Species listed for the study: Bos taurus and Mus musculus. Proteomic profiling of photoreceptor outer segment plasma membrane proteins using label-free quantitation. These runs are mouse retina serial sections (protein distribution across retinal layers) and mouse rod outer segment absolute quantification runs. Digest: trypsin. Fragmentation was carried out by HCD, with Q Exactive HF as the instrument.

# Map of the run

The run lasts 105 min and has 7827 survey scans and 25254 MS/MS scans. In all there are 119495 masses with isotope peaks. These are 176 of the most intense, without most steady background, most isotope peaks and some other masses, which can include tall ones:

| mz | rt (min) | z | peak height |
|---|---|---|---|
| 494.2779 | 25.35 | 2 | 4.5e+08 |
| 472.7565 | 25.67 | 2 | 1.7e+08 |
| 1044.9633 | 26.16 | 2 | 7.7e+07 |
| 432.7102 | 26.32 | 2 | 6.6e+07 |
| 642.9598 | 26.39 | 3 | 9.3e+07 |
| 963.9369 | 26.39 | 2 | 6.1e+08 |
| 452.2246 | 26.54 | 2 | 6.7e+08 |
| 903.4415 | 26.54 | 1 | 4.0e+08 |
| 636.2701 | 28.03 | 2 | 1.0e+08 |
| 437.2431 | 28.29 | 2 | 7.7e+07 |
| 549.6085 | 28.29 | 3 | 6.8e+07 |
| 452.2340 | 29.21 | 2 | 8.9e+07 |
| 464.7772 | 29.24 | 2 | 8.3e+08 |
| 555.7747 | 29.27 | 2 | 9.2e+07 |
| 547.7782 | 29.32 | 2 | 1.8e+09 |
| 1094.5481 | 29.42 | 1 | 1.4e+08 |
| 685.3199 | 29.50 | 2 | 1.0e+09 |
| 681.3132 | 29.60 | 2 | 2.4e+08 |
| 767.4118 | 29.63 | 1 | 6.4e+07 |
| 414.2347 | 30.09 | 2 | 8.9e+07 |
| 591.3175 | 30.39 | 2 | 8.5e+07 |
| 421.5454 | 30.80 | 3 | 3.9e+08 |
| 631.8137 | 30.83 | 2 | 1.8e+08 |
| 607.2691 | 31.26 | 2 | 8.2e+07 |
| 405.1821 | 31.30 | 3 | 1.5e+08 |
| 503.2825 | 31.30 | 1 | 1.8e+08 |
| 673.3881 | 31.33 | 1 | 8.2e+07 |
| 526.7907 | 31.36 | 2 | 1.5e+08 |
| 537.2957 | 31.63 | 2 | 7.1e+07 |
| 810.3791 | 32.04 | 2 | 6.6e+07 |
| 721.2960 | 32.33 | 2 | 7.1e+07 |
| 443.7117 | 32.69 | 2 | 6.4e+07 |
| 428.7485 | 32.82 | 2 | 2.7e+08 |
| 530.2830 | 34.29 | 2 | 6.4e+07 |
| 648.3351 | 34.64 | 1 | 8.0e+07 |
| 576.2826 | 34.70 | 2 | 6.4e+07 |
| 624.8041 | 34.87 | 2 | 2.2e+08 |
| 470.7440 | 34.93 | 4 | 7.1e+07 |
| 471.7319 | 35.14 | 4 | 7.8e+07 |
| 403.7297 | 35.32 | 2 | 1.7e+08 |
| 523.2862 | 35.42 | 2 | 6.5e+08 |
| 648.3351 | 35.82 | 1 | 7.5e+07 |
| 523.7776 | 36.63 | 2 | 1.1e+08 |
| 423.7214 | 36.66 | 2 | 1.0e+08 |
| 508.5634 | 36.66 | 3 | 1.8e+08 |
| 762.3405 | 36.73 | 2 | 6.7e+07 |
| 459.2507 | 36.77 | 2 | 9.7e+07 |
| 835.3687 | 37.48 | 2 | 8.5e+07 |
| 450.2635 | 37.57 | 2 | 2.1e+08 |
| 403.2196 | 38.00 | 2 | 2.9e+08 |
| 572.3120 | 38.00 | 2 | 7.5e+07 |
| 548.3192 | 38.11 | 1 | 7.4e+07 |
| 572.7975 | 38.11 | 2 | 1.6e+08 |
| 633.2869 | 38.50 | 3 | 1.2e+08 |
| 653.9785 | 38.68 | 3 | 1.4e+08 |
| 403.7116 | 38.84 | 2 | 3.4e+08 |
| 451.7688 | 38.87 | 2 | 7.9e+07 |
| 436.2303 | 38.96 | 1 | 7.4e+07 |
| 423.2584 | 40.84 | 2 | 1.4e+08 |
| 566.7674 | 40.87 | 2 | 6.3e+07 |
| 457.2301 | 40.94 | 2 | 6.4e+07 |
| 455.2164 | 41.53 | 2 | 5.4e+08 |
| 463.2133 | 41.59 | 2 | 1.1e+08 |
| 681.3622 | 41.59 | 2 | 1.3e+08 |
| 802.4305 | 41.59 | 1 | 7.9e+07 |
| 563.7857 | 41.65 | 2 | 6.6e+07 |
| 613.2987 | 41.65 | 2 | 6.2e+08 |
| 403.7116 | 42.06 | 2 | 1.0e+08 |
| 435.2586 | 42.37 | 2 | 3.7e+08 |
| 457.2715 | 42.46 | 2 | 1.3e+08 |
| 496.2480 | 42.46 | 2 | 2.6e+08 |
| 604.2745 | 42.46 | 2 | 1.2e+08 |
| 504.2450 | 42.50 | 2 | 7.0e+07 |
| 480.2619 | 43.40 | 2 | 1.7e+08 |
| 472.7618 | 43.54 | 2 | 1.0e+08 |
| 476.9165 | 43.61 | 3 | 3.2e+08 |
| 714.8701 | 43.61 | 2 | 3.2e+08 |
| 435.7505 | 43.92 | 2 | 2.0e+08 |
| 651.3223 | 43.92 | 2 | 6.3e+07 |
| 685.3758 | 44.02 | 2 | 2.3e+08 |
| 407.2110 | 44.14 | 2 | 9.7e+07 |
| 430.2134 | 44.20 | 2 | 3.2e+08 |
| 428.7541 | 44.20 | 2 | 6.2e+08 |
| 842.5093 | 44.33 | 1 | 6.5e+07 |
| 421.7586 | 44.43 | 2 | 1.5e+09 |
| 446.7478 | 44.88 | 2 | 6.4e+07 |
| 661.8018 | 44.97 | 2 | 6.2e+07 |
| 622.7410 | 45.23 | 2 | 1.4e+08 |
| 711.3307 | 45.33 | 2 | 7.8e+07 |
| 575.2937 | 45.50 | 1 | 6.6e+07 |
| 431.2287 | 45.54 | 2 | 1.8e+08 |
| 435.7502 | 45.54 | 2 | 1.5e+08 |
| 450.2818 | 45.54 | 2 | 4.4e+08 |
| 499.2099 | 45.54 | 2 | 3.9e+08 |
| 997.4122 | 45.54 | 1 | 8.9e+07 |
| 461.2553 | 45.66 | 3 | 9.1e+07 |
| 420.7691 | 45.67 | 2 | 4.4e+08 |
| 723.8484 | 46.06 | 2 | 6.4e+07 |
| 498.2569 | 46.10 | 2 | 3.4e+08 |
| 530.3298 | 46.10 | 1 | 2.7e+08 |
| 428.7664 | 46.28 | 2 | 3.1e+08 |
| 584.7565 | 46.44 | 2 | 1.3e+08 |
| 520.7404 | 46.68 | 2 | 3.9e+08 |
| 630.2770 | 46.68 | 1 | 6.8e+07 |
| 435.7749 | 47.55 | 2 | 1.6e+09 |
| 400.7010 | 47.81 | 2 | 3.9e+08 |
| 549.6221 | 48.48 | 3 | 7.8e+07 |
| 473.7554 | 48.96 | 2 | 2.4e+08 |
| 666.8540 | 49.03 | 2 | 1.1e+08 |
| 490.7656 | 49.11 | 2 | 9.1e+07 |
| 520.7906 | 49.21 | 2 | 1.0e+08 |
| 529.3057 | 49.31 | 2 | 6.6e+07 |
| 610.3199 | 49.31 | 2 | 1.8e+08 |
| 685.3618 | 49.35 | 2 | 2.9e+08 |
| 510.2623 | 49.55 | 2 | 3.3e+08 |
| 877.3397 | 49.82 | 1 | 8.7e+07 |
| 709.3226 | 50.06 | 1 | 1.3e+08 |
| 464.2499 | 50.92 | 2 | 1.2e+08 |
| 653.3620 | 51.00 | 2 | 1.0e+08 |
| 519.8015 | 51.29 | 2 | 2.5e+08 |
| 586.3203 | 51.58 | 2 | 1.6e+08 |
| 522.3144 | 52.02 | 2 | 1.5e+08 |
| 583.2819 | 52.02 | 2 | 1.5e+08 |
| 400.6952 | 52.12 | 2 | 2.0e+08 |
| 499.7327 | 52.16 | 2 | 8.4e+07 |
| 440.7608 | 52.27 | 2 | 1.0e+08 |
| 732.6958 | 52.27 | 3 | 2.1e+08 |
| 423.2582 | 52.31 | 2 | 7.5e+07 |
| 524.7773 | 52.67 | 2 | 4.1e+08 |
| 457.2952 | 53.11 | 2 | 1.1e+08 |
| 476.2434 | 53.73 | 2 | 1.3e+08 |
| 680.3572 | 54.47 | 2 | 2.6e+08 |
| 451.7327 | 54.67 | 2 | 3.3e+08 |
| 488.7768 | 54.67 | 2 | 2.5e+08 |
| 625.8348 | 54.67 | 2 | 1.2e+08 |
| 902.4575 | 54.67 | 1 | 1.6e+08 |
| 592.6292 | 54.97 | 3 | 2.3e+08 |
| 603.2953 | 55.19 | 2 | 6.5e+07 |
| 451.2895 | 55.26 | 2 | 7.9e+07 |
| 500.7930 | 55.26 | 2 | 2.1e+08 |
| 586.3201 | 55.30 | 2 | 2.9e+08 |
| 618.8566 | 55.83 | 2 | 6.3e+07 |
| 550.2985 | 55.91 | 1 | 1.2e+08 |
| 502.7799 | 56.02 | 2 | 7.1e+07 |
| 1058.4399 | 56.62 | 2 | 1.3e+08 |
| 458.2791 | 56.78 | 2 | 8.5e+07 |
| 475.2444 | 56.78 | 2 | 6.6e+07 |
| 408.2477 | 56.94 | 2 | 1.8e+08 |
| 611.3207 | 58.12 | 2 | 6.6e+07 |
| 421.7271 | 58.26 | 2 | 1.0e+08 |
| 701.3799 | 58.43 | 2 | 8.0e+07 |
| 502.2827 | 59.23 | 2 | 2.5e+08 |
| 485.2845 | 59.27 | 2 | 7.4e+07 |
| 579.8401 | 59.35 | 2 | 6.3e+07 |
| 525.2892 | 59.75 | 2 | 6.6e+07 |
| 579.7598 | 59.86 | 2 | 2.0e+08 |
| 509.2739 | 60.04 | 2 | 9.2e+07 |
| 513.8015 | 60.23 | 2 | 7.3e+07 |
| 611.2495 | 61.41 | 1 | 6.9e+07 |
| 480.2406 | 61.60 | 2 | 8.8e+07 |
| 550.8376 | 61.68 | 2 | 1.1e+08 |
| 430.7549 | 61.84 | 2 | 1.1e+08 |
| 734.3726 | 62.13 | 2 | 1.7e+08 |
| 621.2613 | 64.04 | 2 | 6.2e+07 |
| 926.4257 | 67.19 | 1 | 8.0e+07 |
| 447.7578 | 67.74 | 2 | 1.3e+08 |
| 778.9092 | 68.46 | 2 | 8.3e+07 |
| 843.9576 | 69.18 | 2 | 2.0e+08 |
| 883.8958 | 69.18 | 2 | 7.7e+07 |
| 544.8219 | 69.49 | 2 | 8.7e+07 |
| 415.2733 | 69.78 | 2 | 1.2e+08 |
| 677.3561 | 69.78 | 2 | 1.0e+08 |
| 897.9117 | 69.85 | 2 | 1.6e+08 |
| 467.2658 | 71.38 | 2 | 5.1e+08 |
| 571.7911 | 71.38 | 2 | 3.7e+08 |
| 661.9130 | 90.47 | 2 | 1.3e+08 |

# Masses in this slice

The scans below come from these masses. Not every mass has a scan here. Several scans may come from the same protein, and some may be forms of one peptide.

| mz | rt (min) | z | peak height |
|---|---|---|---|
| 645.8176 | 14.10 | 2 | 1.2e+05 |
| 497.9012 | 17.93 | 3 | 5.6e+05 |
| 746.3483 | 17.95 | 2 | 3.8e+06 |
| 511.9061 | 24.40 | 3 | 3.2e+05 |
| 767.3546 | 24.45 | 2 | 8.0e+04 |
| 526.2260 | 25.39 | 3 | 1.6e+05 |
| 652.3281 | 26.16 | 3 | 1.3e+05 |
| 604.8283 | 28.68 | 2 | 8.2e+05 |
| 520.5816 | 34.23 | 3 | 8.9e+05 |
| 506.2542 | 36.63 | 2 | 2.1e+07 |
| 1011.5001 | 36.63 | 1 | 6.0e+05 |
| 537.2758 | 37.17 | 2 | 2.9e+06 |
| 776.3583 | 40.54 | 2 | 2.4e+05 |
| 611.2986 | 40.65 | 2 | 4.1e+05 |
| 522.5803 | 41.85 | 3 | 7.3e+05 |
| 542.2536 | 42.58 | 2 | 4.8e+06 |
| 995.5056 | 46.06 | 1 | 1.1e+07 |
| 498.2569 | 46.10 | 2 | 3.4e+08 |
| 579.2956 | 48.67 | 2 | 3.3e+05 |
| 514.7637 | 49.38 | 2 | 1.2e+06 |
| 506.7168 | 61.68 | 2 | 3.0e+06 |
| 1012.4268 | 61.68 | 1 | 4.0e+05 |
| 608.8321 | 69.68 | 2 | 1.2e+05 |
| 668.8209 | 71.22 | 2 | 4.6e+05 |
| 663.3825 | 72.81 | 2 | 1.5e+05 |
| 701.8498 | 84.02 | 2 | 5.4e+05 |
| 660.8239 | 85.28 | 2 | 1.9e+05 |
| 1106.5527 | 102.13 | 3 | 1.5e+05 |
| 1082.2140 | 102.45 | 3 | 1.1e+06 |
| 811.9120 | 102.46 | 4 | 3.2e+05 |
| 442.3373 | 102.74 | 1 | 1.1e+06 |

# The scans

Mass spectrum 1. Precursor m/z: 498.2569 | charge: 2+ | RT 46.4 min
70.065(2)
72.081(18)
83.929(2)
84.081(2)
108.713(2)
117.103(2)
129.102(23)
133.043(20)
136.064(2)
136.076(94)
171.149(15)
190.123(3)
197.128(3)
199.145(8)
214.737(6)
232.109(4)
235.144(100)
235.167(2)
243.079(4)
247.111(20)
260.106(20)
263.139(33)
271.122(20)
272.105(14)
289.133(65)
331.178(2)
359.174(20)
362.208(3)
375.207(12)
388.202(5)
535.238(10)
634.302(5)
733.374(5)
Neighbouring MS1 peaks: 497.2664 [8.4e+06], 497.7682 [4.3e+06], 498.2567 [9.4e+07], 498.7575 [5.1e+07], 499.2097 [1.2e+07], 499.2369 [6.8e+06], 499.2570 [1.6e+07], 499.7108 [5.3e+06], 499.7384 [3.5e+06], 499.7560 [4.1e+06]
Ions assigned:
247.111 → y2 +PM
375.207 → y3 +K
535.238 → y4 +C(cam)
634.302 → y5 +V
733.374 → y6 +V
263.139 → b2 +YV
362.208 → b3 +V
235.144 → a2
171.149 → int. VV-CO
199.145 → int. VV
260.106 → int. VC(cam)
289.133 → int. C(cam)K
359.174 → int. VVC(cam)
388.202 → int. VC(cam)K
70.065 → immonium P
72.081 → immonium V
84.081 → immonium K-NH3
133.043 → immonium C(cam)
136.076 → immonium Y
Peptide: YVVVC(cam)KPM [99%]
Protein: Rhodopsin (Rho, P15409)

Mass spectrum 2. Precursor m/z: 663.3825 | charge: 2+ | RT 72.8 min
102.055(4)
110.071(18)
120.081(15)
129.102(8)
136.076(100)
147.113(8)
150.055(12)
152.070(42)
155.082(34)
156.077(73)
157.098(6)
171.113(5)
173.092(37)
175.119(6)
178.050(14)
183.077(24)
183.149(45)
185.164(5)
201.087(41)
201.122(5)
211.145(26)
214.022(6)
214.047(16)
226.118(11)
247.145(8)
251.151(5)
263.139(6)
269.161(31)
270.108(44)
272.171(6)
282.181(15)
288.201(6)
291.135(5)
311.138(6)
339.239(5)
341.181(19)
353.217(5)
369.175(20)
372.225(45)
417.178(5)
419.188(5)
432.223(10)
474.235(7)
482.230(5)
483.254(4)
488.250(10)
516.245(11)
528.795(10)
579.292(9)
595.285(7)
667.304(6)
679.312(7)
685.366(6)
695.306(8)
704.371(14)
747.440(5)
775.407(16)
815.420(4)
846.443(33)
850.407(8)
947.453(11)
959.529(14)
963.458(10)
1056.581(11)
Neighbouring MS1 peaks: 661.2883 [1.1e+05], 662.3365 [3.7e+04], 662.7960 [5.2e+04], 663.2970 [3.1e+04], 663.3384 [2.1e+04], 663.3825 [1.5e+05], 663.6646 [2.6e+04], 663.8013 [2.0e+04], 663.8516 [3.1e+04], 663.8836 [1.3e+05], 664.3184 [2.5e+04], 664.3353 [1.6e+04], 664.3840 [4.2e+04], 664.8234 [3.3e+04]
Ions assigned:
147.113 → y1 +K
372.225 → y3 +PQ
704.371 → y6 +GFQ
775.407 → y7 +A
846.443 → y8 +A
959.529 → y9 +L
1056.581 → y10 +P
528.795 → y10 2+
157.098 → b2 +VG
483.254 → y4-NH3
129.102 → a2
120.081 → immonium F
Peptide: VGLPLAAGFQPQK [99%]
Protein: Tectonic-1 (Tctn1, Q8BZ64)

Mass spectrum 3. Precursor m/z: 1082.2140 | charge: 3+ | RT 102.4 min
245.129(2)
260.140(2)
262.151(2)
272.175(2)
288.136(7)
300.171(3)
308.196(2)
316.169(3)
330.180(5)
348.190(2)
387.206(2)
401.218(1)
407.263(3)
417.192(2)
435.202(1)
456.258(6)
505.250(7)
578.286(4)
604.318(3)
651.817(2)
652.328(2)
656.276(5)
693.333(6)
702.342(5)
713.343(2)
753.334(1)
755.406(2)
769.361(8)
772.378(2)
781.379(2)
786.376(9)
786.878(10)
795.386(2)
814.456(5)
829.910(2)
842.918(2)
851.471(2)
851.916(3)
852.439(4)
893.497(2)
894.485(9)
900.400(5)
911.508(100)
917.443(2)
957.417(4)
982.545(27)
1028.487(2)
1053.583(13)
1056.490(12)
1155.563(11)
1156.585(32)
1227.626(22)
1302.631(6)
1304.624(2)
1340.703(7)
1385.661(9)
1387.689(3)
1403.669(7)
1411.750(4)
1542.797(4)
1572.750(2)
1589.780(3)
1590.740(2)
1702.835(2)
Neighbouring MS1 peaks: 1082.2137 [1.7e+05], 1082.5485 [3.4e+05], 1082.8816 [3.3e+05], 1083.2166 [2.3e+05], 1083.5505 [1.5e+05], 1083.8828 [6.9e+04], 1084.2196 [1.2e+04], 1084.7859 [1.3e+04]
Ions assigned:
262.151 → y2 +SR
505.250 → y4 +GW
604.318 → y5 +V
814.456 → y7 +PL
911.508 → y8 +P
456.258 → y8 2+
982.545 → y9 +A
1053.583 → y10 +A
1156.585 → y11 +C
1227.626 → y12 +A
1340.703 → y13 +L
1411.750 → y14 +A
1542.797 → y15 +M
656.276 → b6
769.361 → b7 +I
900.400 → b8 +M
957.417 → b9 +G
1056.490 → b10 +V
1155.563 → b11 +V
578.286 → b11 2+
1302.631 → b12 +F
651.817 → b12 2+
1403.669 → b13 +T
702.342 → b13 2+
795.386 → b14 2+ +W
1702.835 → b15 +I
851.916 → b15 2+
917.443 → b16 2+ +M
893.497 → y8-H2O
894.485 → y8-NH3
1385.661 → b13-H2O
693.333 → b13-H2O 2+
786.376 → b14-H2O 2+
842.918 → b15-H2O 2+
245.129 → int. IM
260.140 → int. TW-CO
272.175 → int. WI-CO
288.136 → int. TW
300.171 → int. WI
308.196 → int. PPL
316.169 → int. AIM
330.180 → int. VFT-H2O
348.190 → int. VFT
387.206 → int. MGVV
401.218 → int. TWI
407.263 → int. PPLV
417.192 → int. FTW-H2O
435.202 → int. FTW
786.878 → b14-H2O 2+ iso1
Peptide: FGENHAIMGVVFTWIMALACAAPPLVGWSR [99%]
Protein: Rhodopsin (Rho, P15409)

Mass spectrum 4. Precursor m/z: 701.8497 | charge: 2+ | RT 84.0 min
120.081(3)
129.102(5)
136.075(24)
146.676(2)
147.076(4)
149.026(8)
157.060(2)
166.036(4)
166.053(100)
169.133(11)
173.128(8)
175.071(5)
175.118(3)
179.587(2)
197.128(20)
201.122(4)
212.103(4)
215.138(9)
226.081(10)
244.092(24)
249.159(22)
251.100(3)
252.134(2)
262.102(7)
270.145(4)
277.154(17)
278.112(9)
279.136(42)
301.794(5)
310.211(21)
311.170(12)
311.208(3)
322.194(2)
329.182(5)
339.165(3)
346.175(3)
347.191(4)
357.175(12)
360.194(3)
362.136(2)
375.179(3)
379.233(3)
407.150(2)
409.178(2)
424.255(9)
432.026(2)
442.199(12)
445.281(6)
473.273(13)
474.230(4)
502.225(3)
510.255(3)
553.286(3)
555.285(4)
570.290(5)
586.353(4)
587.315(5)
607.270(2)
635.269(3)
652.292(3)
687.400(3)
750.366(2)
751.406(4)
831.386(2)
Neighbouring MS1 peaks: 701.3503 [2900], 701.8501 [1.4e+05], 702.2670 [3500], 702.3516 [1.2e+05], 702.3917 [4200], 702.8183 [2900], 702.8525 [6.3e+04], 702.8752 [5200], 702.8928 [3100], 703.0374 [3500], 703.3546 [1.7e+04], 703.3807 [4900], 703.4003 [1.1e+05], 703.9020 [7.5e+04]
Ions assigned:
166.053 → y1 +M(ox)
279.136 → y2 +I
442.199 → y3 +Y
555.285 → y4 +I
751.406 → y6 +PV
175.071 → b2 +SS
262.102 → b3 +S
652.292 → b6 +IYN
215.138 → y2-CH4SO
157.060 → b2-H2O
244.092 → b3-H2O
357.175 → b4-H2O
635.269 → b6-NH3
831.386 → b8-NH3
147.076 → a2
169.133 → int. PV-CO
173.128 → int. SI-CO
197.128 → int. PV
201.122 → int. SI
212.103 → int. NP
249.159 → int. IY-CO
277.154 → int. IY
278.112 → int. YN
310.211 → int. PVI
311.170 → int. NPV
424.255 → int. NPVI
473.273 → int. PVIY
474.230 → int. YNPV
136.075 → immonium Y
Peptide: SSSIYNPVIYIM(ox) [99%]
Protein: Rhodopsin (Rho, P15409)

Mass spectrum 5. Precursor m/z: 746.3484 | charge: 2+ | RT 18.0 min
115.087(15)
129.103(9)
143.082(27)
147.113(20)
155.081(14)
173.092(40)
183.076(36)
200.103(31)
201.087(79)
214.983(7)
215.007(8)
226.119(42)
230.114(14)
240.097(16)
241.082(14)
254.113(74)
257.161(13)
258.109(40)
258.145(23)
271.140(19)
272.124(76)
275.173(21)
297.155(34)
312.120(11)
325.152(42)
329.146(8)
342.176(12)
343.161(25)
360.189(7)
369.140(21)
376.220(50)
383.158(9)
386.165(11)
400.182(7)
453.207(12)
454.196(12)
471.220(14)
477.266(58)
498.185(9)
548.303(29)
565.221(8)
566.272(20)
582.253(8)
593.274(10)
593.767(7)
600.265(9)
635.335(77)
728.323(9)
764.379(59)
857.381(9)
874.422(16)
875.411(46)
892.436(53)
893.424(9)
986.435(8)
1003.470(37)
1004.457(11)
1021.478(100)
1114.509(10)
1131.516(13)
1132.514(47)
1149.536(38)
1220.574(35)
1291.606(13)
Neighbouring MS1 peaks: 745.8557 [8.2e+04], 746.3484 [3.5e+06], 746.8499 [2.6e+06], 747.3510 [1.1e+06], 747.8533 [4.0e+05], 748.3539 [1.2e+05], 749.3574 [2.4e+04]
Ions assigned:
147.113 → y1 +K
275.173 → y2 +Q
376.220 → y3 +T
477.266 → y4 +T
548.303 → y5 +A
635.335 → y6 +S
764.379 → y7 +E
892.436 → y8 +Q
1021.478 → y9 +Q(deam)
1149.536 → y10 +Q
1220.574 → y11 +A
1291.606 → y12 +A
201.087 → b2 +EA
272.124 → b3 +A
343.161 → b4 +A
471.220 → b5 +Q
600.265 → b6 +Q(deam)
728.323 → b7 +Q
129.103 → y1-H2O
257.161 → y2-H2O
258.145 → y2-NH3
874.422 → y8-H2O
875.411 → y8-NH3
1003.470 → y9-H2O
1004.457 → y9-NH3
1131.516 → y10-H2O
1132.514 → y10-NH3
566.272 → y10-H2O 2+
183.076 → b2-H2O
254.113 → b3-H2O
325.152 → b4-H2O
453.207 → b5-H2O
454.196 → b5-NH3
582.253 → b6-H2O
173.092 → a2
115.087 → int. AA-CO
143.082 → int. AA
200.103 → int. AQ
230.114 → int. TQ
258.109 → int. QQ(deam)
271.140 → int. AAQ
329.146 → int. AQQ(deam)
342.176 → int. AAAQ
386.165 → int. QQ(deam)Q
400.182 → int. AAQQ(deam)
Peptide: EAAAQQ(deam)QESATTQK [99%]
Protein: Rhodopsin (Rho, P15409)

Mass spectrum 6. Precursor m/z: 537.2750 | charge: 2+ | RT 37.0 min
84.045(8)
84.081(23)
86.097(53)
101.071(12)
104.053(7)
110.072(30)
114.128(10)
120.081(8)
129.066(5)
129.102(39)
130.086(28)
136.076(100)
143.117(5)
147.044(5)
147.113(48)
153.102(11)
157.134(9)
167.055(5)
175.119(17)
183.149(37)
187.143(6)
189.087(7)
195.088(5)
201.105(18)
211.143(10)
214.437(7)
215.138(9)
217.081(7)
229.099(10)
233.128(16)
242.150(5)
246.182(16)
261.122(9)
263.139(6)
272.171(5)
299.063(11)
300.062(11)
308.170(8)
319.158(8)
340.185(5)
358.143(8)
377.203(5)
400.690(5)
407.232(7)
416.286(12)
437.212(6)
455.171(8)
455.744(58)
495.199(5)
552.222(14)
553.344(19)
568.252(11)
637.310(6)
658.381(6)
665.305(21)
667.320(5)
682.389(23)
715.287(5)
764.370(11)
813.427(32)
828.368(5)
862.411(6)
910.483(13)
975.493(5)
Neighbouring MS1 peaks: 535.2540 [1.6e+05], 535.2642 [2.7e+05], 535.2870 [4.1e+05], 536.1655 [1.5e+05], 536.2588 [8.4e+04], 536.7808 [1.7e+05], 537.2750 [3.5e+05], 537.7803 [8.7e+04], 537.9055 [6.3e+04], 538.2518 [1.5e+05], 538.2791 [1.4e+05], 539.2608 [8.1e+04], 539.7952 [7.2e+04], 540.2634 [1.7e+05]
Ions assigned:
147.113 → y1 +K
246.182 → y2 +V
416.286 → y4 +GI
553.344 → y5 +H
682.389 → y6 +E
813.427 → y7 +M
910.483 → y8 +P
455.744 → y8 2+
261.122 → b2 +YP
715.287 → b6
358.143 → b6 2+
828.368 → b7 +I
129.102 → y1-H2O
130.086 → y1-NH3
233.128 → a2
195.088 → int. HG
201.105 → int. PM-CO
229.099 → int. PM
308.170 → int. HGI
437.212 → int. EHGI
455.171 → int. MEHG
495.199 → int. PMEH
552.222 → int. PMEHG
665.305 → int. PMEHGI
84.045 → immonium E-H2O
84.081 → immonium K-NH3
86.097 → immonium L/I
104.053 → immonium M
110.072 → immonium H
136.076 → immonium Y
Peptide: YPMEHGIVK [99%]
Protein: Alpha-centractin (Actr1a, P61164)

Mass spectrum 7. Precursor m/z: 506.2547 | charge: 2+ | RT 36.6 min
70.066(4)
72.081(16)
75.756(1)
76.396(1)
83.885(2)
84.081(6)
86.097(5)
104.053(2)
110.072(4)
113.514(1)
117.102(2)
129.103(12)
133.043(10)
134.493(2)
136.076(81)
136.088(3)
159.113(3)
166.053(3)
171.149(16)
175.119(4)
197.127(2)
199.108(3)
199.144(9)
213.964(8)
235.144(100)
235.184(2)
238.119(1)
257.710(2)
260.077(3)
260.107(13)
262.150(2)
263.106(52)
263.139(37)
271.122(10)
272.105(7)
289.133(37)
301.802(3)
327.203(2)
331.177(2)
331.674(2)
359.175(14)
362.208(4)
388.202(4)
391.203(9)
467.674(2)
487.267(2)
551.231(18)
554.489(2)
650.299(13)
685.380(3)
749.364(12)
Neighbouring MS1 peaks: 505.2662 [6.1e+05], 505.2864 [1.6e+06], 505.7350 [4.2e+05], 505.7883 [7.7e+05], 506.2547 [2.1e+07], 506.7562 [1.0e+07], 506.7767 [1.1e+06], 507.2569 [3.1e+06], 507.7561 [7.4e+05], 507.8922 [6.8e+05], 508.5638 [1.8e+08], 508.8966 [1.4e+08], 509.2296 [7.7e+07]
Against scan 1, this peptide measures about 16.00 Da heavier. The peaks in common include that scan's b2 and b3. Moved by the same mass: that scan's y2 to 263.106, y3 to 391.203, y4 to 551.231, y5 to 650.299, y6 to 749.364.
Ions assigned:
166.053 → y1 +M(ox)
263.106 → y2 +P
391.203 → y3 +K
551.231 → y4 +C(cam)
650.299 → y5 +V
749.364 → y6 +V
263.139 → b2 +YV
362.208 → b3 +V
199.108 → y2-CH4SO
327.203 → y3-CH4SO
235.144 → a2
171.149 → int. VV-CO
199.144 → int. VV
260.107 → int. VC(cam)
289.133 → int. C(cam)K
359.175 → int. VVC(cam)
388.202 → int. VC(cam)K
487.267 → int. VVC(cam)K
70.066 → immonium P
72.081 → immonium V
84.081 → immonium K-NH3
104.053 → immonium M
133.043 → immonium C(cam)
136.076 → immonium Y
Peptide: YVVVC(cam)KPM(ox) [95%]
Protein: Rhodopsin (Rho, P15409)

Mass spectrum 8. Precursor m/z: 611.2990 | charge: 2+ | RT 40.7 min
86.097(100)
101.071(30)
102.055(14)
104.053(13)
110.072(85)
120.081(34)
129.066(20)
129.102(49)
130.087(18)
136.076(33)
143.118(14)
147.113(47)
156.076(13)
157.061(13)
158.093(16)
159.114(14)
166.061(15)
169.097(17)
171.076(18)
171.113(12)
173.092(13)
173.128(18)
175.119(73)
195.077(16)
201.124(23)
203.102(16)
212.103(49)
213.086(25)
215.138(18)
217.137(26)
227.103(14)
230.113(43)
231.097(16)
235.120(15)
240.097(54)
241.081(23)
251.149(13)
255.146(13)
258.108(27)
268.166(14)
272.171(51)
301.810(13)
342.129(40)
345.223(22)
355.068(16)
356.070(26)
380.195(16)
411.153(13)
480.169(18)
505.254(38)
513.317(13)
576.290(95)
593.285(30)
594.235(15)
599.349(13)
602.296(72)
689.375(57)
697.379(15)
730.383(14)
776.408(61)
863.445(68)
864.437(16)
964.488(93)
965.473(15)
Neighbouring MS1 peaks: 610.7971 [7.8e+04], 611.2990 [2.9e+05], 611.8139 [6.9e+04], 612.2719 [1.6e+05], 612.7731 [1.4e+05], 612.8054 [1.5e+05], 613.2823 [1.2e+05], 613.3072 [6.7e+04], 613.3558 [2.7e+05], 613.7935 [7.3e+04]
Ions assigned:
175.119 → y1 +R
345.223 → y3 +GL
505.254 → y4 +C(cam)
576.290 → y5 +A
689.375 → y6 +L
776.408 → y7 +S
863.445 → y8 +S
964.488 → y9 +T
258.108 → b2 +QE
158.093 → y1-NH3
380.195 → y7-NH3 2+
240.097 → b2-H2O
241.081 → b2-NH3
342.129 → b3-NH3
101.071 → a1
230.113 → a2
602.296 → p-H2O 2+
143.118 → int. GL-CO
171.113 → int. GL
173.128 → int. SL-CO
201.124 → int. SL
203.102 → int. ET-CO
213.086 → int. ET-H2O
231.097 → int. ET
86.097 → immonium L/I
102.055 → immonium E
Peptide: QETSSLAC(cam)GLR [99%]
Protein: Brefeldin A-inhibited guanine nucleotide-exchange protein 1 (Arfgef1, G3X9K3)

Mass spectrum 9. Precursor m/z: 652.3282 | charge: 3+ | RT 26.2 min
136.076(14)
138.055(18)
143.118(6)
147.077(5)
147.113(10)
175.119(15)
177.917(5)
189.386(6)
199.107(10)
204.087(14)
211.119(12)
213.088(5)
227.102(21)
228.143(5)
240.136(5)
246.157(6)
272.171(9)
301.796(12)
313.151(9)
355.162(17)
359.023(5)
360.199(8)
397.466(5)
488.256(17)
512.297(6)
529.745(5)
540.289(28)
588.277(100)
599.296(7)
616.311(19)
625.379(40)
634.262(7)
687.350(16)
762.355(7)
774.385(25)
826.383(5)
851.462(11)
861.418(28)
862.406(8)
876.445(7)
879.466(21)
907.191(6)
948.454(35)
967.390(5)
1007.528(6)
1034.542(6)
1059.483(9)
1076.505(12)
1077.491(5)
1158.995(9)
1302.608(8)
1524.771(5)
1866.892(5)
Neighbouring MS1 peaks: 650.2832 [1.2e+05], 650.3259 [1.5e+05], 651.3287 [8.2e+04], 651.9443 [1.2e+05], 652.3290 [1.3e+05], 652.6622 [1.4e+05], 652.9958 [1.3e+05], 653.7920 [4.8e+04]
Ions assigned:
175.119 → y1 +R
246.157 → y2 +A
360.199 → y3 +N
488.256 → y4 +Q
616.311 → y5 +Q
687.350 → y6 +A
774.385 → y7 +S
861.418 → y8 +S
948.454 → y9 +S
1076.505 → y10 +Q
1302.608 → y12 +PE
228.143 → b2 +AR
540.289 → b5 +PSQ
879.466 → b8 +LPE
1007.528 → b9 +Q
599.296 → y5-NH3
1059.483 → y10-NH3
529.745 → y10-H2O 2+
1866.892 → y17-NH3
211.119 → b2-NH3
512.297 → a5
199.107 → int. PE-CO
227.102 → int. PE
313.151 → int. PSQ
355.162 → int. PEQ
Peptide: ARPSQLPEQSSSAQQNAR [99%]
Protein: Kinesin-like protein KIF2A (KIF2A, Q2NL05, Bos taurus)

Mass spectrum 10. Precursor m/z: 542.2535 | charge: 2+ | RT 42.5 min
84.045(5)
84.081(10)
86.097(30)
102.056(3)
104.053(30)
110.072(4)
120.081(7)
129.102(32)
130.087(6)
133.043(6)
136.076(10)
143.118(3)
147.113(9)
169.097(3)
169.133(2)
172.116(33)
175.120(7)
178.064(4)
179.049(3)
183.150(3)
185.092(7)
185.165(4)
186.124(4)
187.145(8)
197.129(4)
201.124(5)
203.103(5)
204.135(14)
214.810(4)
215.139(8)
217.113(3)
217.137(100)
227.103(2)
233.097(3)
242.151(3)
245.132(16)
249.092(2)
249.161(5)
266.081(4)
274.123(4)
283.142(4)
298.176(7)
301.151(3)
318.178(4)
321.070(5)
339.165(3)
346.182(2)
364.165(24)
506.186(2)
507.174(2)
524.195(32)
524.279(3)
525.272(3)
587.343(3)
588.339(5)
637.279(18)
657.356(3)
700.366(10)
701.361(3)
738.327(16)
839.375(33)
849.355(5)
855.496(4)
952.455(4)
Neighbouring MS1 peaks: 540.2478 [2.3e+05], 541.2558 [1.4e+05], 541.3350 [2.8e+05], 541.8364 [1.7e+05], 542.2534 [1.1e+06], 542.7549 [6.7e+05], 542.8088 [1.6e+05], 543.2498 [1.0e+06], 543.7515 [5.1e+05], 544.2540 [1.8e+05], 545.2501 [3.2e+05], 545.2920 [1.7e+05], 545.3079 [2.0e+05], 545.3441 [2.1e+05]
Ions assigned:
147.113 → y1 +K
204.135 → y2 +G
364.165 → y3 +C(cam)
524.195 → y4 +C(cam)
637.279 → y5 +L
738.327 → y6 +T
839.375 → y7 +T
952.455 → y8 +L
245.132 → b2 +ML
346.182 → b3 +T
129.102 → y1-H2O
130.087 → y1-NH3
186.124 → y2-H2O
506.186 → y4-H2O
507.174 → y4-NH3
217.137 → a2
185.092 → int. TT-H2O
187.145 → int. LT-CO
197.129 → int. LT-H2O
203.103 → int. TT
215.139 → int. LT
274.123 → int. LC(cam)
321.070 → int. C(cam)C(cam)
84.081 → immonium K-NH3
86.097 → immonium L/I
104.053 → immonium M
133.043 → immonium C(cam)
Peptide: MLTTLC(cam)C(cam)GK [99%]
Protein: Rhodopsin (Rho, P15409)

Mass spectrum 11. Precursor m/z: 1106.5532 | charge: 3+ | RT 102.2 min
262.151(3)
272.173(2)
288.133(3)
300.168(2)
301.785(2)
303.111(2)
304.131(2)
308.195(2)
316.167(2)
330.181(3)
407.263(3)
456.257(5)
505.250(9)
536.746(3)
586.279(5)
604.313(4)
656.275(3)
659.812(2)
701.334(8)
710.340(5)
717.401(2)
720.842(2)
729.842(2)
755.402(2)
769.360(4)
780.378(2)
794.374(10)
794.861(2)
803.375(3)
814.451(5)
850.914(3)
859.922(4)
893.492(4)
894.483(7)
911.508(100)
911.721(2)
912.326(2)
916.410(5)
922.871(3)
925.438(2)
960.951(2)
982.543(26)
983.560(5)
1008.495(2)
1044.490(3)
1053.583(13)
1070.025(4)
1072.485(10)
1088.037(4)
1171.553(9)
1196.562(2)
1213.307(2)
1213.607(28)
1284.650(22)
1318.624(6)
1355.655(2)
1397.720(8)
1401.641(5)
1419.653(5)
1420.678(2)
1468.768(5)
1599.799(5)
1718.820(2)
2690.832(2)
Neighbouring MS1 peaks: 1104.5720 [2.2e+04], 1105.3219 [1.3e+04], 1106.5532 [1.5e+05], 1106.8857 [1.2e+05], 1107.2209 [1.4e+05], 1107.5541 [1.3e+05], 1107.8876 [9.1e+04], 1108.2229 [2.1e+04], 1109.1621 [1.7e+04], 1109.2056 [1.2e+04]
Against scan 3, the neutral mass is about 73.02 Da heavier. The peaks in common include that scan's y2, y4, y5, y7, y8, y8 2+, y9 and y10.
Ions assigned:
262.151 → y2 +SR
505.250 → y4 +GW
604.313 → y5 +V
717.401 → y6 +L
814.451 → y7 +P
911.508 → y8 +P
456.257 → y8 2+
982.543 → y9 +A
1053.583 → y10 +A
1213.607 → y11 +C(cam)
1284.650 → y12 +A
1397.720 → y13 +L
1468.768 → y14 +A
1599.799 → y15 +M
656.275 → b6
769.360 → b7 +I
1072.485 → b10 +M(ox)GV
536.746 → b10 2+
1171.553 → b11 +V
586.279 → b11 2+
1318.624 → b12 +F
659.812 → b12 2+
1419.653 → b13 +T
710.340 → b13 2+
803.375 → b14 2+ +W
1718.820 → b15 +I
859.922 → b15 2+
925.438 → b16 2+ +M
960.951 → b17 2+ +A
893.492 → y8-H2O
894.483 → y8-NH3
1401.641 → b13-H2O
701.334 → b13-H2O 2+
794.374 → b14-H2O 2+
794.861 → b14-NH3 2+
850.914 → b15-H2O 2+
1008.495 → b18-H2O 2+
1044.490 → b19-NH3 2+
272.173 → int. WI-CO
288.133 → int. TW
300.168 → int. WI
303.111 → int. AC(cam)A
304.131 → int. M(ox)GV
308.195 → int. PPL
316.167 → int. IMA
407.263 → int. PPLV
Peptide: FGENHAIM(ox)GVVFTWIMALAC(cam)AAPPLVGWSR [99%]
Protein: Rhodopsin (Rho, P15409)

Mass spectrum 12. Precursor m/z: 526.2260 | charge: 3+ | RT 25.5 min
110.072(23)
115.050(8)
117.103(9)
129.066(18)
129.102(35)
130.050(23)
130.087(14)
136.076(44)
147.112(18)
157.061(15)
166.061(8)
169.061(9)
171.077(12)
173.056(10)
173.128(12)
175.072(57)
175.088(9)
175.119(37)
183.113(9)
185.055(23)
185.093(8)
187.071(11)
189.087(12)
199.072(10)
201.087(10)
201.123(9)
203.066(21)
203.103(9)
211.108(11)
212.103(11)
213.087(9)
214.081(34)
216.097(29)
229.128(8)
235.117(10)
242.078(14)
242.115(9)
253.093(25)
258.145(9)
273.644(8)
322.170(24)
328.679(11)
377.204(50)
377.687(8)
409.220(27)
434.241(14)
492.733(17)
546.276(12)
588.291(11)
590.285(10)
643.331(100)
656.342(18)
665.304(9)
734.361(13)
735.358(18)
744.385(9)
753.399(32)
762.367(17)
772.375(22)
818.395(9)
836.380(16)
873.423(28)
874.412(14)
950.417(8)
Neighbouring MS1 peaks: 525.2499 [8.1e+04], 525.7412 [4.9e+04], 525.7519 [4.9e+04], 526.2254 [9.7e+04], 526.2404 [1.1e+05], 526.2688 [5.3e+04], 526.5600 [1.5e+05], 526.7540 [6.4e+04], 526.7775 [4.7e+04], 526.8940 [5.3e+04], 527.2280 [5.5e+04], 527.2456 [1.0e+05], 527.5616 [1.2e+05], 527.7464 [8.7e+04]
Ions assigned:
175.119 → y1 +R
409.220 → y3 +SF
546.276 → y4 +H
273.644 → y4 2+
643.331 → y5 +P
322.170 → y5 2+
772.375 → y6 +E
873.423 → y7 +T
203.066 → b2 +DS
377.687 → y6-H2O 2+
492.733 → y8-NH3 2+
185.055 → b2-H2O
242.078 → b3-H2O
175.072 → a2
110.072 → immonium H
Peptide: DSGDNSQTEPHSFR [99%]
Protein: High affinity cAMP-specific and IBMX-insensitive 3',5'-cyclic phosphodiesterase 8B (Pde8b, E9Q4S1)

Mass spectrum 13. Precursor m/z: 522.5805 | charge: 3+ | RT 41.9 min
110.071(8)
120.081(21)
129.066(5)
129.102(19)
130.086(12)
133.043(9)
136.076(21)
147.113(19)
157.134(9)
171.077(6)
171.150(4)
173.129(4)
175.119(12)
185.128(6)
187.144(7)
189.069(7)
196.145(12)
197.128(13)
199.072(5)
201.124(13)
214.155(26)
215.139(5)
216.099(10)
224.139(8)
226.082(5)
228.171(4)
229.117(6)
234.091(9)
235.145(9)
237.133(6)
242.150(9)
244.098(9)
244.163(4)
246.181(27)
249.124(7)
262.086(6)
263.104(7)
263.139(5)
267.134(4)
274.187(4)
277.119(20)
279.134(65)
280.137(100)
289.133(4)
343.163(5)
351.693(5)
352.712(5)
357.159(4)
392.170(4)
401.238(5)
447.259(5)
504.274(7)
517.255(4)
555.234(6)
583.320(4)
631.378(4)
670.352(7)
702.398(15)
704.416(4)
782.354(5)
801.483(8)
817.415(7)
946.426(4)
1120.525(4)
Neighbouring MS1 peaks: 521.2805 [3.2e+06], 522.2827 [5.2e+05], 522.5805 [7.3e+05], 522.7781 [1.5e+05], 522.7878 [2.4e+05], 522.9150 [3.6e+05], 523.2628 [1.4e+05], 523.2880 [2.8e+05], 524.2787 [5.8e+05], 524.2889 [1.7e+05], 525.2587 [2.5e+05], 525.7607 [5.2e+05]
Ions assigned:
147.113 → y1 +K
246.181 → y2 +V
583.320 → y5 +HEA
670.352 → y6 +S
817.415 → y7 +F
517.255 → y9 2+ +SE
1120.525 → y10 +S
262.086 → b2 +C(cam)T
129.102 → y1-H2O
130.086 → y1-NH3
228.171 → y2-H2O
357.159 → b3-H2O
133.043 → a1
234.091 → a2
110.071 → immonium H
120.081 → immonium F
Peptide: C(cam)TLASSEFSHEAVK [99%]
Protein: AP-2 complex subunit alpha-2 (Ap2a2, P17427) (or a close relative)

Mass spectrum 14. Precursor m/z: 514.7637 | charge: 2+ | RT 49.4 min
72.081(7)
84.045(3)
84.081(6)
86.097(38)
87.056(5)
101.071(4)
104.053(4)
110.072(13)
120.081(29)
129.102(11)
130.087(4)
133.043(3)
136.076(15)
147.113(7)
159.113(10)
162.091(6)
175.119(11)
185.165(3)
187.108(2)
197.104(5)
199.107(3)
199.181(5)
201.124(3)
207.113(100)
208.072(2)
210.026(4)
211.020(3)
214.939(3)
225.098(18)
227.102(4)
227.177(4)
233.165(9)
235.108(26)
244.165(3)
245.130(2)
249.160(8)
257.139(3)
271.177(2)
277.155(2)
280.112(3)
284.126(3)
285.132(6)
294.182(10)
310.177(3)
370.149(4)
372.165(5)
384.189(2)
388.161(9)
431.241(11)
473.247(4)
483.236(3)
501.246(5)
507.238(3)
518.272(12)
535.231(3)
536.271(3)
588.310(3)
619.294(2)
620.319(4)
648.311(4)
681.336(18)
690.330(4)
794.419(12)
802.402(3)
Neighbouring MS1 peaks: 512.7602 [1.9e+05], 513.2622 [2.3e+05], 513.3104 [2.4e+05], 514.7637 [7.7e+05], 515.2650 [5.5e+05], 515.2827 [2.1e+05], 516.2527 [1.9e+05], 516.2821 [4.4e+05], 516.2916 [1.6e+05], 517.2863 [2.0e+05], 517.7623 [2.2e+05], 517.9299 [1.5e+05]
Ions assigned:
147.113 → y1 +K
294.182 → y2 +F
431.241 → y3 +H
518.272 → y4 +S
681.336 → y5 +Y
794.419 → y6 +L
235.108 → b2 +SF
129.102 → y1-H2O
130.087 → y1-NH3
277.155 → y2-NH3
501.246 → y4-NH3
207.113 → a2
197.104 → int. SH-CO
225.098 → int. SH
257.139 → int. HF-CO
285.132 → int. HF
370.149 → int. YSH-H2O
372.165 → int. SHF
388.161 → int. YSH
535.231 → int. YSHF
84.081 → immonium K-NH3
86.097 → immonium L/I
110.072 → immonium H
120.081 → immonium F
136.076 → immonium Y
Peptide: SFLYSHFK [99%]
Protein: Leukotriene A-4 hydrolase (Lta4h, P24527)

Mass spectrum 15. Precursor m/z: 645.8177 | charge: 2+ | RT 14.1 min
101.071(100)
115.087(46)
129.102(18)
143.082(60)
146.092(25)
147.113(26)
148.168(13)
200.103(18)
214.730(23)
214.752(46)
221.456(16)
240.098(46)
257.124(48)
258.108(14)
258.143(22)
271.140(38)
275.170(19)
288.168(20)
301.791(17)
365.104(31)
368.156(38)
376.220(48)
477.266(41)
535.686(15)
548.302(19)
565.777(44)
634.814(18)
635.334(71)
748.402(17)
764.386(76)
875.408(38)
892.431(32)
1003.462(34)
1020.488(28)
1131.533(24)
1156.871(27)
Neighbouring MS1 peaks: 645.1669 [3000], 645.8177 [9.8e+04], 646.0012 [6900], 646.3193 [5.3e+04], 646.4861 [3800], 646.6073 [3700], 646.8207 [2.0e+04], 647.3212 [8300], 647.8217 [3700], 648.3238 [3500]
Compared with scan 5, this peptide measures about 201.06 Da lighter. Recurring here: scan 5's y1, y2, y3, y4, y5, y6, y7 and y8.
Ions assigned:
147.113 → y1 +K
275.170 → y2 +Q
376.220 → y3 +T
477.266 → y4 +T
548.302 → y5 +A
635.334 → y6 +S
764.386 → y7 +E
892.431 → y8 +Q
1020.488 → y9 +Q
143.082 → b2 +AA
271.140 → b3 +Q
129.102 → y1-H2O
258.143 → y2-NH3
875.408 → y8-NH3
1003.462 → y9-NH3
1131.533 → y10-NH3
565.777 → y10-H2O 2+
115.087 → a2
200.103 → int. AQ
240.098 → int. QE-H2O
257.124 → int. QQ
258.108 → int. QE
101.071 → immonium Q
Peptide: AAQQQESATTQK [99%]
Protein: Rhodopsin (Rho, P15409) (or a close relative)

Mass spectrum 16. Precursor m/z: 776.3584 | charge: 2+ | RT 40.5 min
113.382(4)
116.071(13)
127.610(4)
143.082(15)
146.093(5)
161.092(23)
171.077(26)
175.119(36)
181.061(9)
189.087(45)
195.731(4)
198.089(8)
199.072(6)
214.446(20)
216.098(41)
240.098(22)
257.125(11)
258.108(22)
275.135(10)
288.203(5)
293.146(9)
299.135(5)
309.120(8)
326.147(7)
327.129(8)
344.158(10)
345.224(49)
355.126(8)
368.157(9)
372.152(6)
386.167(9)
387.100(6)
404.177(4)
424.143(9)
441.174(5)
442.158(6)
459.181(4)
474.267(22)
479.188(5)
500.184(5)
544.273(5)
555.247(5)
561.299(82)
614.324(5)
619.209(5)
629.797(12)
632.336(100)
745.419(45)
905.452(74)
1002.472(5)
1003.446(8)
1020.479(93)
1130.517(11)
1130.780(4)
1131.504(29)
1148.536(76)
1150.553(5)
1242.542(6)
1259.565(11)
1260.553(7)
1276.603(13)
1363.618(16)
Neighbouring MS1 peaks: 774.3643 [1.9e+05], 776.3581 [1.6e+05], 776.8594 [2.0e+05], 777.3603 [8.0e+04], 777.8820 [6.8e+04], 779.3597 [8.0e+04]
Ions assigned:
175.119 → y1 +R
288.203 → y2 +L
345.224 → y3 +G
474.267 → y4 +E
561.299 → y5 +S
632.336 → y6 +A
745.419 → y7 +L
905.452 → y8 +C(cam)
1020.479 → y9 +D
1148.536 → y10 +Q
1276.603 → y11 +Q
1363.618 → y12 +S
189.087 → b2 +ST
404.177 → b4 +SQ
544.273 → y5-NH3
614.324 → y6-H2O
1002.472 → y9-H2O
1003.446 → y9-NH3
1130.517 → y10-H2O
1131.504 → y10-NH3
1259.565 → y11-NH3
629.797 → y11-H2O 2+
171.077 → b2-H2O
258.108 → b3-H2O
386.167 → b4-H2O
161.092 → a2
198.089 → int. SQ-H2O
216.098 → int. SQ
257.125 → int. QQ
326.147 → int. SQQ-H2O
344.158 → int. SQQ
372.152 → int. QQD
459.181 → int. SQQD
Peptide: STSQQDC(cam)LASEGLR [99%]
Protein: Tectonic-1 (Tctn1, Q8BZ64)

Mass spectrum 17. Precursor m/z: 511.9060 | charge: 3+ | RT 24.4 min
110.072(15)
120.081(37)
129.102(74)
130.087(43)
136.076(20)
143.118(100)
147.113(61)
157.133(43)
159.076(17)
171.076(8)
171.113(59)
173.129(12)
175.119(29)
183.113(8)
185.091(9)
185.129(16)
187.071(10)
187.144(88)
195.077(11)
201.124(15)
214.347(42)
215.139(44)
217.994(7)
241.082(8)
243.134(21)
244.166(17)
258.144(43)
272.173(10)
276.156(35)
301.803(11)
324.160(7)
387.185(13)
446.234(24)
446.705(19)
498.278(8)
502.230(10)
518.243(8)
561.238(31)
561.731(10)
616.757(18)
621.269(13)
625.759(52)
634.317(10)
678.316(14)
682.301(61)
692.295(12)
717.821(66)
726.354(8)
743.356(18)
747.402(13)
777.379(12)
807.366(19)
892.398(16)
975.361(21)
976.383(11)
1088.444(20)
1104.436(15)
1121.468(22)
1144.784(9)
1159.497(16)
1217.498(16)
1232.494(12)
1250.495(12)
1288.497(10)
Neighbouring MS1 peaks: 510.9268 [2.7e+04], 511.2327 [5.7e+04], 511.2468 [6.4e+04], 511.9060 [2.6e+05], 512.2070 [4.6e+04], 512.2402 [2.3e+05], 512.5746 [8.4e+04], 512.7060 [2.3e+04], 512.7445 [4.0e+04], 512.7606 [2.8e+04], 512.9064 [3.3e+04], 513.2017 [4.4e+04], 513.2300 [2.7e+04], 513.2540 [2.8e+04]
Ions assigned:
147.113 → y1 +K
276.156 → y2 +E
621.269 → y5 +SEE
777.379 → y6 +R
892.398 → y7 +D
446.705 → y7 2+
1121.468 → y9 +ND
561.238 → y9 2+
1250.495 → y10 +E
625.759 → y10 2+
682.301 → y11 2+ +L
717.821 → y12 2+ +A
171.113 → b2 +VA
129.102 → y1-H2O
130.087 → y1-NH3
258.144 → y2-H2O
387.185 → y3-H2O
1104.436 → y9-NH3
1232.494 → y10-H2O
616.757 → y10-H2O 2+
143.118 → a2
157.133 → int. AL-CO
185.129 → int. AL
215.139 → int. LE-CO
243.134 → int. LE
Peptide: VALENDDRSEEEK [99%]
Protein: Ataxin-2 (Atxn2, O70305)

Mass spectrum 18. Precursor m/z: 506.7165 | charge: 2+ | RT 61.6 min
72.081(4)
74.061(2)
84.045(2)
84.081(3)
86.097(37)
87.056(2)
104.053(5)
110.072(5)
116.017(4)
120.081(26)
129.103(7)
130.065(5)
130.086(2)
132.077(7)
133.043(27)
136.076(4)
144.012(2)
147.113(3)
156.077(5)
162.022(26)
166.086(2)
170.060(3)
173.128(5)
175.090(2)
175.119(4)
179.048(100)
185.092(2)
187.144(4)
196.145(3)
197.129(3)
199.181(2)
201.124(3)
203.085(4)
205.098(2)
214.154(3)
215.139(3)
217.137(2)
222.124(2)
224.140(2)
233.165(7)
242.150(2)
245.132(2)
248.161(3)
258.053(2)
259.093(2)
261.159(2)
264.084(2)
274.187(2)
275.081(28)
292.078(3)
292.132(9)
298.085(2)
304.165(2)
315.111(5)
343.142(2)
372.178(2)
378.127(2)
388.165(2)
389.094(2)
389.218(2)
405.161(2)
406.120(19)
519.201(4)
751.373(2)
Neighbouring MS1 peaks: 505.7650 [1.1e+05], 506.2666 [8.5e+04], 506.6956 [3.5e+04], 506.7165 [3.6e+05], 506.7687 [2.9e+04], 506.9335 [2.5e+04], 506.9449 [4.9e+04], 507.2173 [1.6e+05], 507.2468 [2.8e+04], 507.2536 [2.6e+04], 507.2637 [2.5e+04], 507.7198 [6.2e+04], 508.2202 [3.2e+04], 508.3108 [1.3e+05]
Ions assigned:
179.048 → y1 +C(cam)
292.132 → y2 +L
275.081 → b2 +NC(cam)
406.120 → b3 +M
519.201 → b4 +L
258.053 → b2-NH3
389.094 → b3-NH3
87.056 → a1
378.127 → a3
187.144 → int. LT-CO
197.129 → int. LT-H2O
215.139 → int. LT
217.137 → int. ML-CO
245.132 → int. ML
264.084 → int. C(cam)M-CO
292.078 → int. C(cam)M
405.161 → int. C(cam)ML
74.061 → immonium T
86.097 → immonium L/I
104.053 → immonium M
133.043 → immonium C(cam)
Peptide: NC(cam)MLTTLC(cam) [95%]
Protein: Rhodopsin (Rho, P15409)

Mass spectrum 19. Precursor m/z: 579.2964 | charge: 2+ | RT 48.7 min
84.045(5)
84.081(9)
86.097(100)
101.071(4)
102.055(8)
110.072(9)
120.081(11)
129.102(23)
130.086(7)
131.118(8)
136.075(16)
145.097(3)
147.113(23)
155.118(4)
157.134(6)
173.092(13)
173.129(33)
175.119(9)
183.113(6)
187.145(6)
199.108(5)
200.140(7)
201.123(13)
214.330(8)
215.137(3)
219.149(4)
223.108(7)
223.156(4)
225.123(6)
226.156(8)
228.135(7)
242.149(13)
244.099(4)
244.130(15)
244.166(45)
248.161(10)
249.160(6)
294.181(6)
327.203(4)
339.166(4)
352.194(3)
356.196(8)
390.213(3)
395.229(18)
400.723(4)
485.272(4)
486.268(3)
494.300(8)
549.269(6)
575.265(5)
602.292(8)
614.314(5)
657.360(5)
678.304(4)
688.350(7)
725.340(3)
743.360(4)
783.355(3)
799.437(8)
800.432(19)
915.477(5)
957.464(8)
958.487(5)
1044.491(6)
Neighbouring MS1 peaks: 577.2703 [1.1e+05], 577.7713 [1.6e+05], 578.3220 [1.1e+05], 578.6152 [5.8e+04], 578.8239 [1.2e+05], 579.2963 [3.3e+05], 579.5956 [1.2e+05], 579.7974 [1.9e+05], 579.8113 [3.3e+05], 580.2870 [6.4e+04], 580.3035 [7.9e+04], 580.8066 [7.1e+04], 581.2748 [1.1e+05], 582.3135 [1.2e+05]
Ions assigned:
147.113 → y1 +K
248.161 → y2 +T
395.229 → y3 +F
494.300 → y4 +V
657.360 → y5 +Y
957.464 → y8 +GNE
1044.491 → y9 +S
201.123 → b2 +LS
129.102 → y1-H2O
130.086 → y1-NH3
183.113 → b2-H2O
173.129 → a2
84.045 → immonium E-H2O
84.081 → immonium K-NH3
86.097 → immonium L/I
102.055 → immonium E
120.081 → immonium F
136.075 → immonium Y
Peptide: LSGNEYVFTK [99%]
Protein: High affinity cAMP-specific and IBMX-insensitive 3',5'-cyclic phosphodiesterase 8B (Pde8b, E9Q4S1)

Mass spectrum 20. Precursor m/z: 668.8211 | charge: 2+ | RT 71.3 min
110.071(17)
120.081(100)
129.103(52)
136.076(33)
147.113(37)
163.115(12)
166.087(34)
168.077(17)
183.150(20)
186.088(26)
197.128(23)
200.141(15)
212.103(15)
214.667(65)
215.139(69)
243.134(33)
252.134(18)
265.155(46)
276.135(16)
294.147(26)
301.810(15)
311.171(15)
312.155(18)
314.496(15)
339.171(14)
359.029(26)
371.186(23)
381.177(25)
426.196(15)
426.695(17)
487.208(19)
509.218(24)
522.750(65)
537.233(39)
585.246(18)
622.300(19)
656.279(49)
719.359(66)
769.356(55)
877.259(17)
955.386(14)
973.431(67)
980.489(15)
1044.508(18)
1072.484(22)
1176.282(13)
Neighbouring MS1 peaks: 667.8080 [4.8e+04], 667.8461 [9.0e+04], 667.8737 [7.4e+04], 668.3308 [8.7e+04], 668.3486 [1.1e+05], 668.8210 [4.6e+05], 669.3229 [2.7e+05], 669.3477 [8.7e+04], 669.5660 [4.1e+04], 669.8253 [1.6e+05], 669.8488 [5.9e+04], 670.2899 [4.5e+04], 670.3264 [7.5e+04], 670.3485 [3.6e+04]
Relative to scan 11, this peptide measures about 1981.01 Da lighter. The peaks in common include that scan's b6, b7 and b10.
Ions assigned:
166.087 → y1 +F
265.155 → y2 +V
585.246 → b5
656.279 → b6 +A
769.356 → b7 +I
973.431 → b9 +M(ox)G
487.208 → b9 2+
1072.484 → b10 +V
110.071 → immonium H
120.081 → immonium F
Peptide: FGENHAIM(ox)GVVF [99%]
Protein: Rhodopsin (Rho, P15409)

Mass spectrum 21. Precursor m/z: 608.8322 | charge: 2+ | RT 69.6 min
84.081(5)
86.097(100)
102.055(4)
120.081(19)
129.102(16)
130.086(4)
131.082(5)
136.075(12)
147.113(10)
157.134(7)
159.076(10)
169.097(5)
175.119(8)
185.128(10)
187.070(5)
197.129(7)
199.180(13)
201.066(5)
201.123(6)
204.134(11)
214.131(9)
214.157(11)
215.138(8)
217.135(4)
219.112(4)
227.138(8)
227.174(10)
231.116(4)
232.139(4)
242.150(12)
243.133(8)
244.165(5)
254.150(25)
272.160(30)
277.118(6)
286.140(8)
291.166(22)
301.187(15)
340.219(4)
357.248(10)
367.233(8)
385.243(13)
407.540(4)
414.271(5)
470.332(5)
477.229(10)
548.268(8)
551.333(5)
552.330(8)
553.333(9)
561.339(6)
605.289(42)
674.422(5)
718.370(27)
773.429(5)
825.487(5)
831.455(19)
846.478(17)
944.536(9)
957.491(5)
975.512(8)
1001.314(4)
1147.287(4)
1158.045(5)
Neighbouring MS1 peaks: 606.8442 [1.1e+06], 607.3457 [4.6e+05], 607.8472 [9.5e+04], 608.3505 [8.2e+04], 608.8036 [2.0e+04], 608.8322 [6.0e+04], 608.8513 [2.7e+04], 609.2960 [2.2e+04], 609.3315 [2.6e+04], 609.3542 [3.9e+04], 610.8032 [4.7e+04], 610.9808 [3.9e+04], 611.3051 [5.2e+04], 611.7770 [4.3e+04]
Ions assigned:
147.113 → y1 +K
244.165 → y2 +P
301.187 → y3 +G
414.271 → y4 +I
561.339 → y5 +F
674.422 → y6 +L
846.478 → y8 +GD
975.512 → y9 +E
242.150 → b3 +GAL
129.102 → y1-H2O
130.086 → y1-NH3
227.138 → y2-NH3
214.157 → a3
286.140 → int. GDL
84.081 → immonium K-NH3
86.097 → immonium L/I
102.055 → immonium E
120.081 → immonium F
Peptide: GALEGDLFIGPK [50%]; GALEGDIFIGPK [50%]
Leucine and isoleucine cannot be told apart here.
Protein: Alpha-centractin (Actr1a, P61164) (or a close relative)

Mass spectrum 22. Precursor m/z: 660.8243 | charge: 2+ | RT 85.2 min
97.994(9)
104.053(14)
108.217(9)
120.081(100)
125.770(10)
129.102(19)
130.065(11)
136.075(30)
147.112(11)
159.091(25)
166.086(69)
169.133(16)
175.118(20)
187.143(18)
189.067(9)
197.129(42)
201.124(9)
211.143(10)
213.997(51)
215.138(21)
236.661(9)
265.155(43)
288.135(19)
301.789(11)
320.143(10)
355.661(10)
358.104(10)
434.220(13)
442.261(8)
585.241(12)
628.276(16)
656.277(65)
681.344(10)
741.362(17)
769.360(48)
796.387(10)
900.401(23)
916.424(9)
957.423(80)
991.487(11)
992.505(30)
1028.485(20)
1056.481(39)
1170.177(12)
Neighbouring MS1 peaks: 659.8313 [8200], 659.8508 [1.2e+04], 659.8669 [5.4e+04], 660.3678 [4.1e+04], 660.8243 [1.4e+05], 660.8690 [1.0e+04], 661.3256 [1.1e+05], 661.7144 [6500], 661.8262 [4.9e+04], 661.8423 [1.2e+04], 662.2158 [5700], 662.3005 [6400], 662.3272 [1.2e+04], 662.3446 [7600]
Compared with scan 20, the neutral mass is about 15.99 Da lighter. Shared peaks include that scan's b5, b6, b7, y1 and y2. Moved by the same mass: scan 20's b9 to 957.423, b10 to 1056.481.
Ions assigned:
166.086 → y1 +F
265.155 → y2 +V
585.241 → b5
656.277 → b6 +A
769.360 → b7 +I
900.401 → b8 +M
957.423 → b9 +G
1056.481 → b10 +V
741.362 → a7
189.067 → int. MG
288.135 → int. MGV
104.053 → immonium M
120.081 → immonium F
Peptide: FGENHAIMGVVF [99%]
Protein: Rhodopsin (Rho, P15409)

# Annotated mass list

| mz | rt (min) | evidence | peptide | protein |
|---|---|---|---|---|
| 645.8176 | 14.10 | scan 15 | AAQQQESATTQK | Rho (or a close relative) |
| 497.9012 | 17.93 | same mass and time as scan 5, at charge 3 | EAAAQQ(deam)QESATTQK | Rho |
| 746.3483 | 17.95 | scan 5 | EAAAQQ(deam)QESATTQK | Rho |
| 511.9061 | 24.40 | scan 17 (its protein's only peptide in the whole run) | VALENDDRSEEEK | Atxn2 (rests on one peptide) |
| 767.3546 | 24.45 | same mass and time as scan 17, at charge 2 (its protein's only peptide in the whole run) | VALENDDRSEEEK | Atxn2 (rests on one peptide) |
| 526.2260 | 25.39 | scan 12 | DSGDNSQTEPHSFR | Pde8b |
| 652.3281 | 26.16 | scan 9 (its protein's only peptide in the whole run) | ARPSQLPEQSSSAQQNAR | KIF2A (rests on one peptide) |
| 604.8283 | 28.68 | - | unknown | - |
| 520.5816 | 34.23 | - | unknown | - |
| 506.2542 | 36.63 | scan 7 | YVVVC(cam)KPM(ox) | Rho |
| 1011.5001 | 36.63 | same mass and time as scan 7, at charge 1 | YVVVC(cam)KPM(ox) | Rho |
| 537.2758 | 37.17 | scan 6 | YPMEHGIVK | Actr1a |
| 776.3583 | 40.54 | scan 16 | STSQQDC(cam)LASEGLR | Tctn1 |
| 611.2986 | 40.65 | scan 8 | QETSSLAC(cam)GLR | Arfgef1 |
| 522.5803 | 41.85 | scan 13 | C(cam)TLASSEFSHEAVK | Ap2a2 (or a close relative) |
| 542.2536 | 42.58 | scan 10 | MLTTLC(cam)C(cam)GK | Rho |
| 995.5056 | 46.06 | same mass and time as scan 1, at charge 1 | YVVVC(cam)KPM | Rho |
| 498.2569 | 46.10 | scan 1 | YVVVC(cam)KPM | Rho |
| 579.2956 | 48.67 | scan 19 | LSGNEYVFTK | Pde8b |
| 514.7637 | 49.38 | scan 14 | SFLYSHFK | Lta4h |
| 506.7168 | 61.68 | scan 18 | NC(cam)MLTTLC(cam) | Rho |
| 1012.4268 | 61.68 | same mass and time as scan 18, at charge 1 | NC(cam)MLTTLC(cam) | Rho |
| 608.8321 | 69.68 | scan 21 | GALEGDLFIGPK (I or L uncertain) | Actr1a (or a close relative) |
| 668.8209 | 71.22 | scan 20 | FGENHAIM(ox)GVVF | Rho |
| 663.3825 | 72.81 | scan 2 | VGLPLAAGFQPQK | Tctn1 |
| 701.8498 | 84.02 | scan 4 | SSSIYNPVIYIM(ox) | Rho |
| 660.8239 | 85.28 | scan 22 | FGENHAIMGVVF | Rho |
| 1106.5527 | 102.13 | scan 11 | FGENHAIM(ox)GVVFTWIMALAC(cam)AAPPLVGWSR | Rho |
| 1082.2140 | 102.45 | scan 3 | FGENHAIMGVVFTWIMALACAAPPLVGWSR | Rho |
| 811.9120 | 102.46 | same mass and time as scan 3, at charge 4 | FGENHAIMGVVFTWIMALACAAPPLVGWSR | Rho |
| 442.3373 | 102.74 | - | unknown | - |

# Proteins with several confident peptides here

- Scans 1, 3, 4, 5, 7, 10, 11, 15, 18, 20 and 22: 8 peptides of Rhodopsin (Rho, P15409). These scans cover residues 136-143, 148-177, 232-245, 297-308 and 315-325 of its 348 residues. 1 of the peptides could also come from a close relative.
- Scans 2 and 16: 2 peptides of Tectonic-1 (Tctn1, Q8BZ64). These scans cover residues 392-404 and 423-436 of its 593 residues.
- Scans 6 and 21: 2 peptides of Alpha-centractin (Actr1a, P61164). These scans cover residues 50-61 and 73-81 of its 376 residues. 1 of the peptides could also come from a close relative.
- Scans 12 and 19: 2 peptides of High affinity cAMP-specific and IBMX-insensitive 3',5'-cyclic phosphodiesterase 8B (Pde8b, E9Q4S1). These scans cover residues 376-389 and 496-505 of its 865 residues.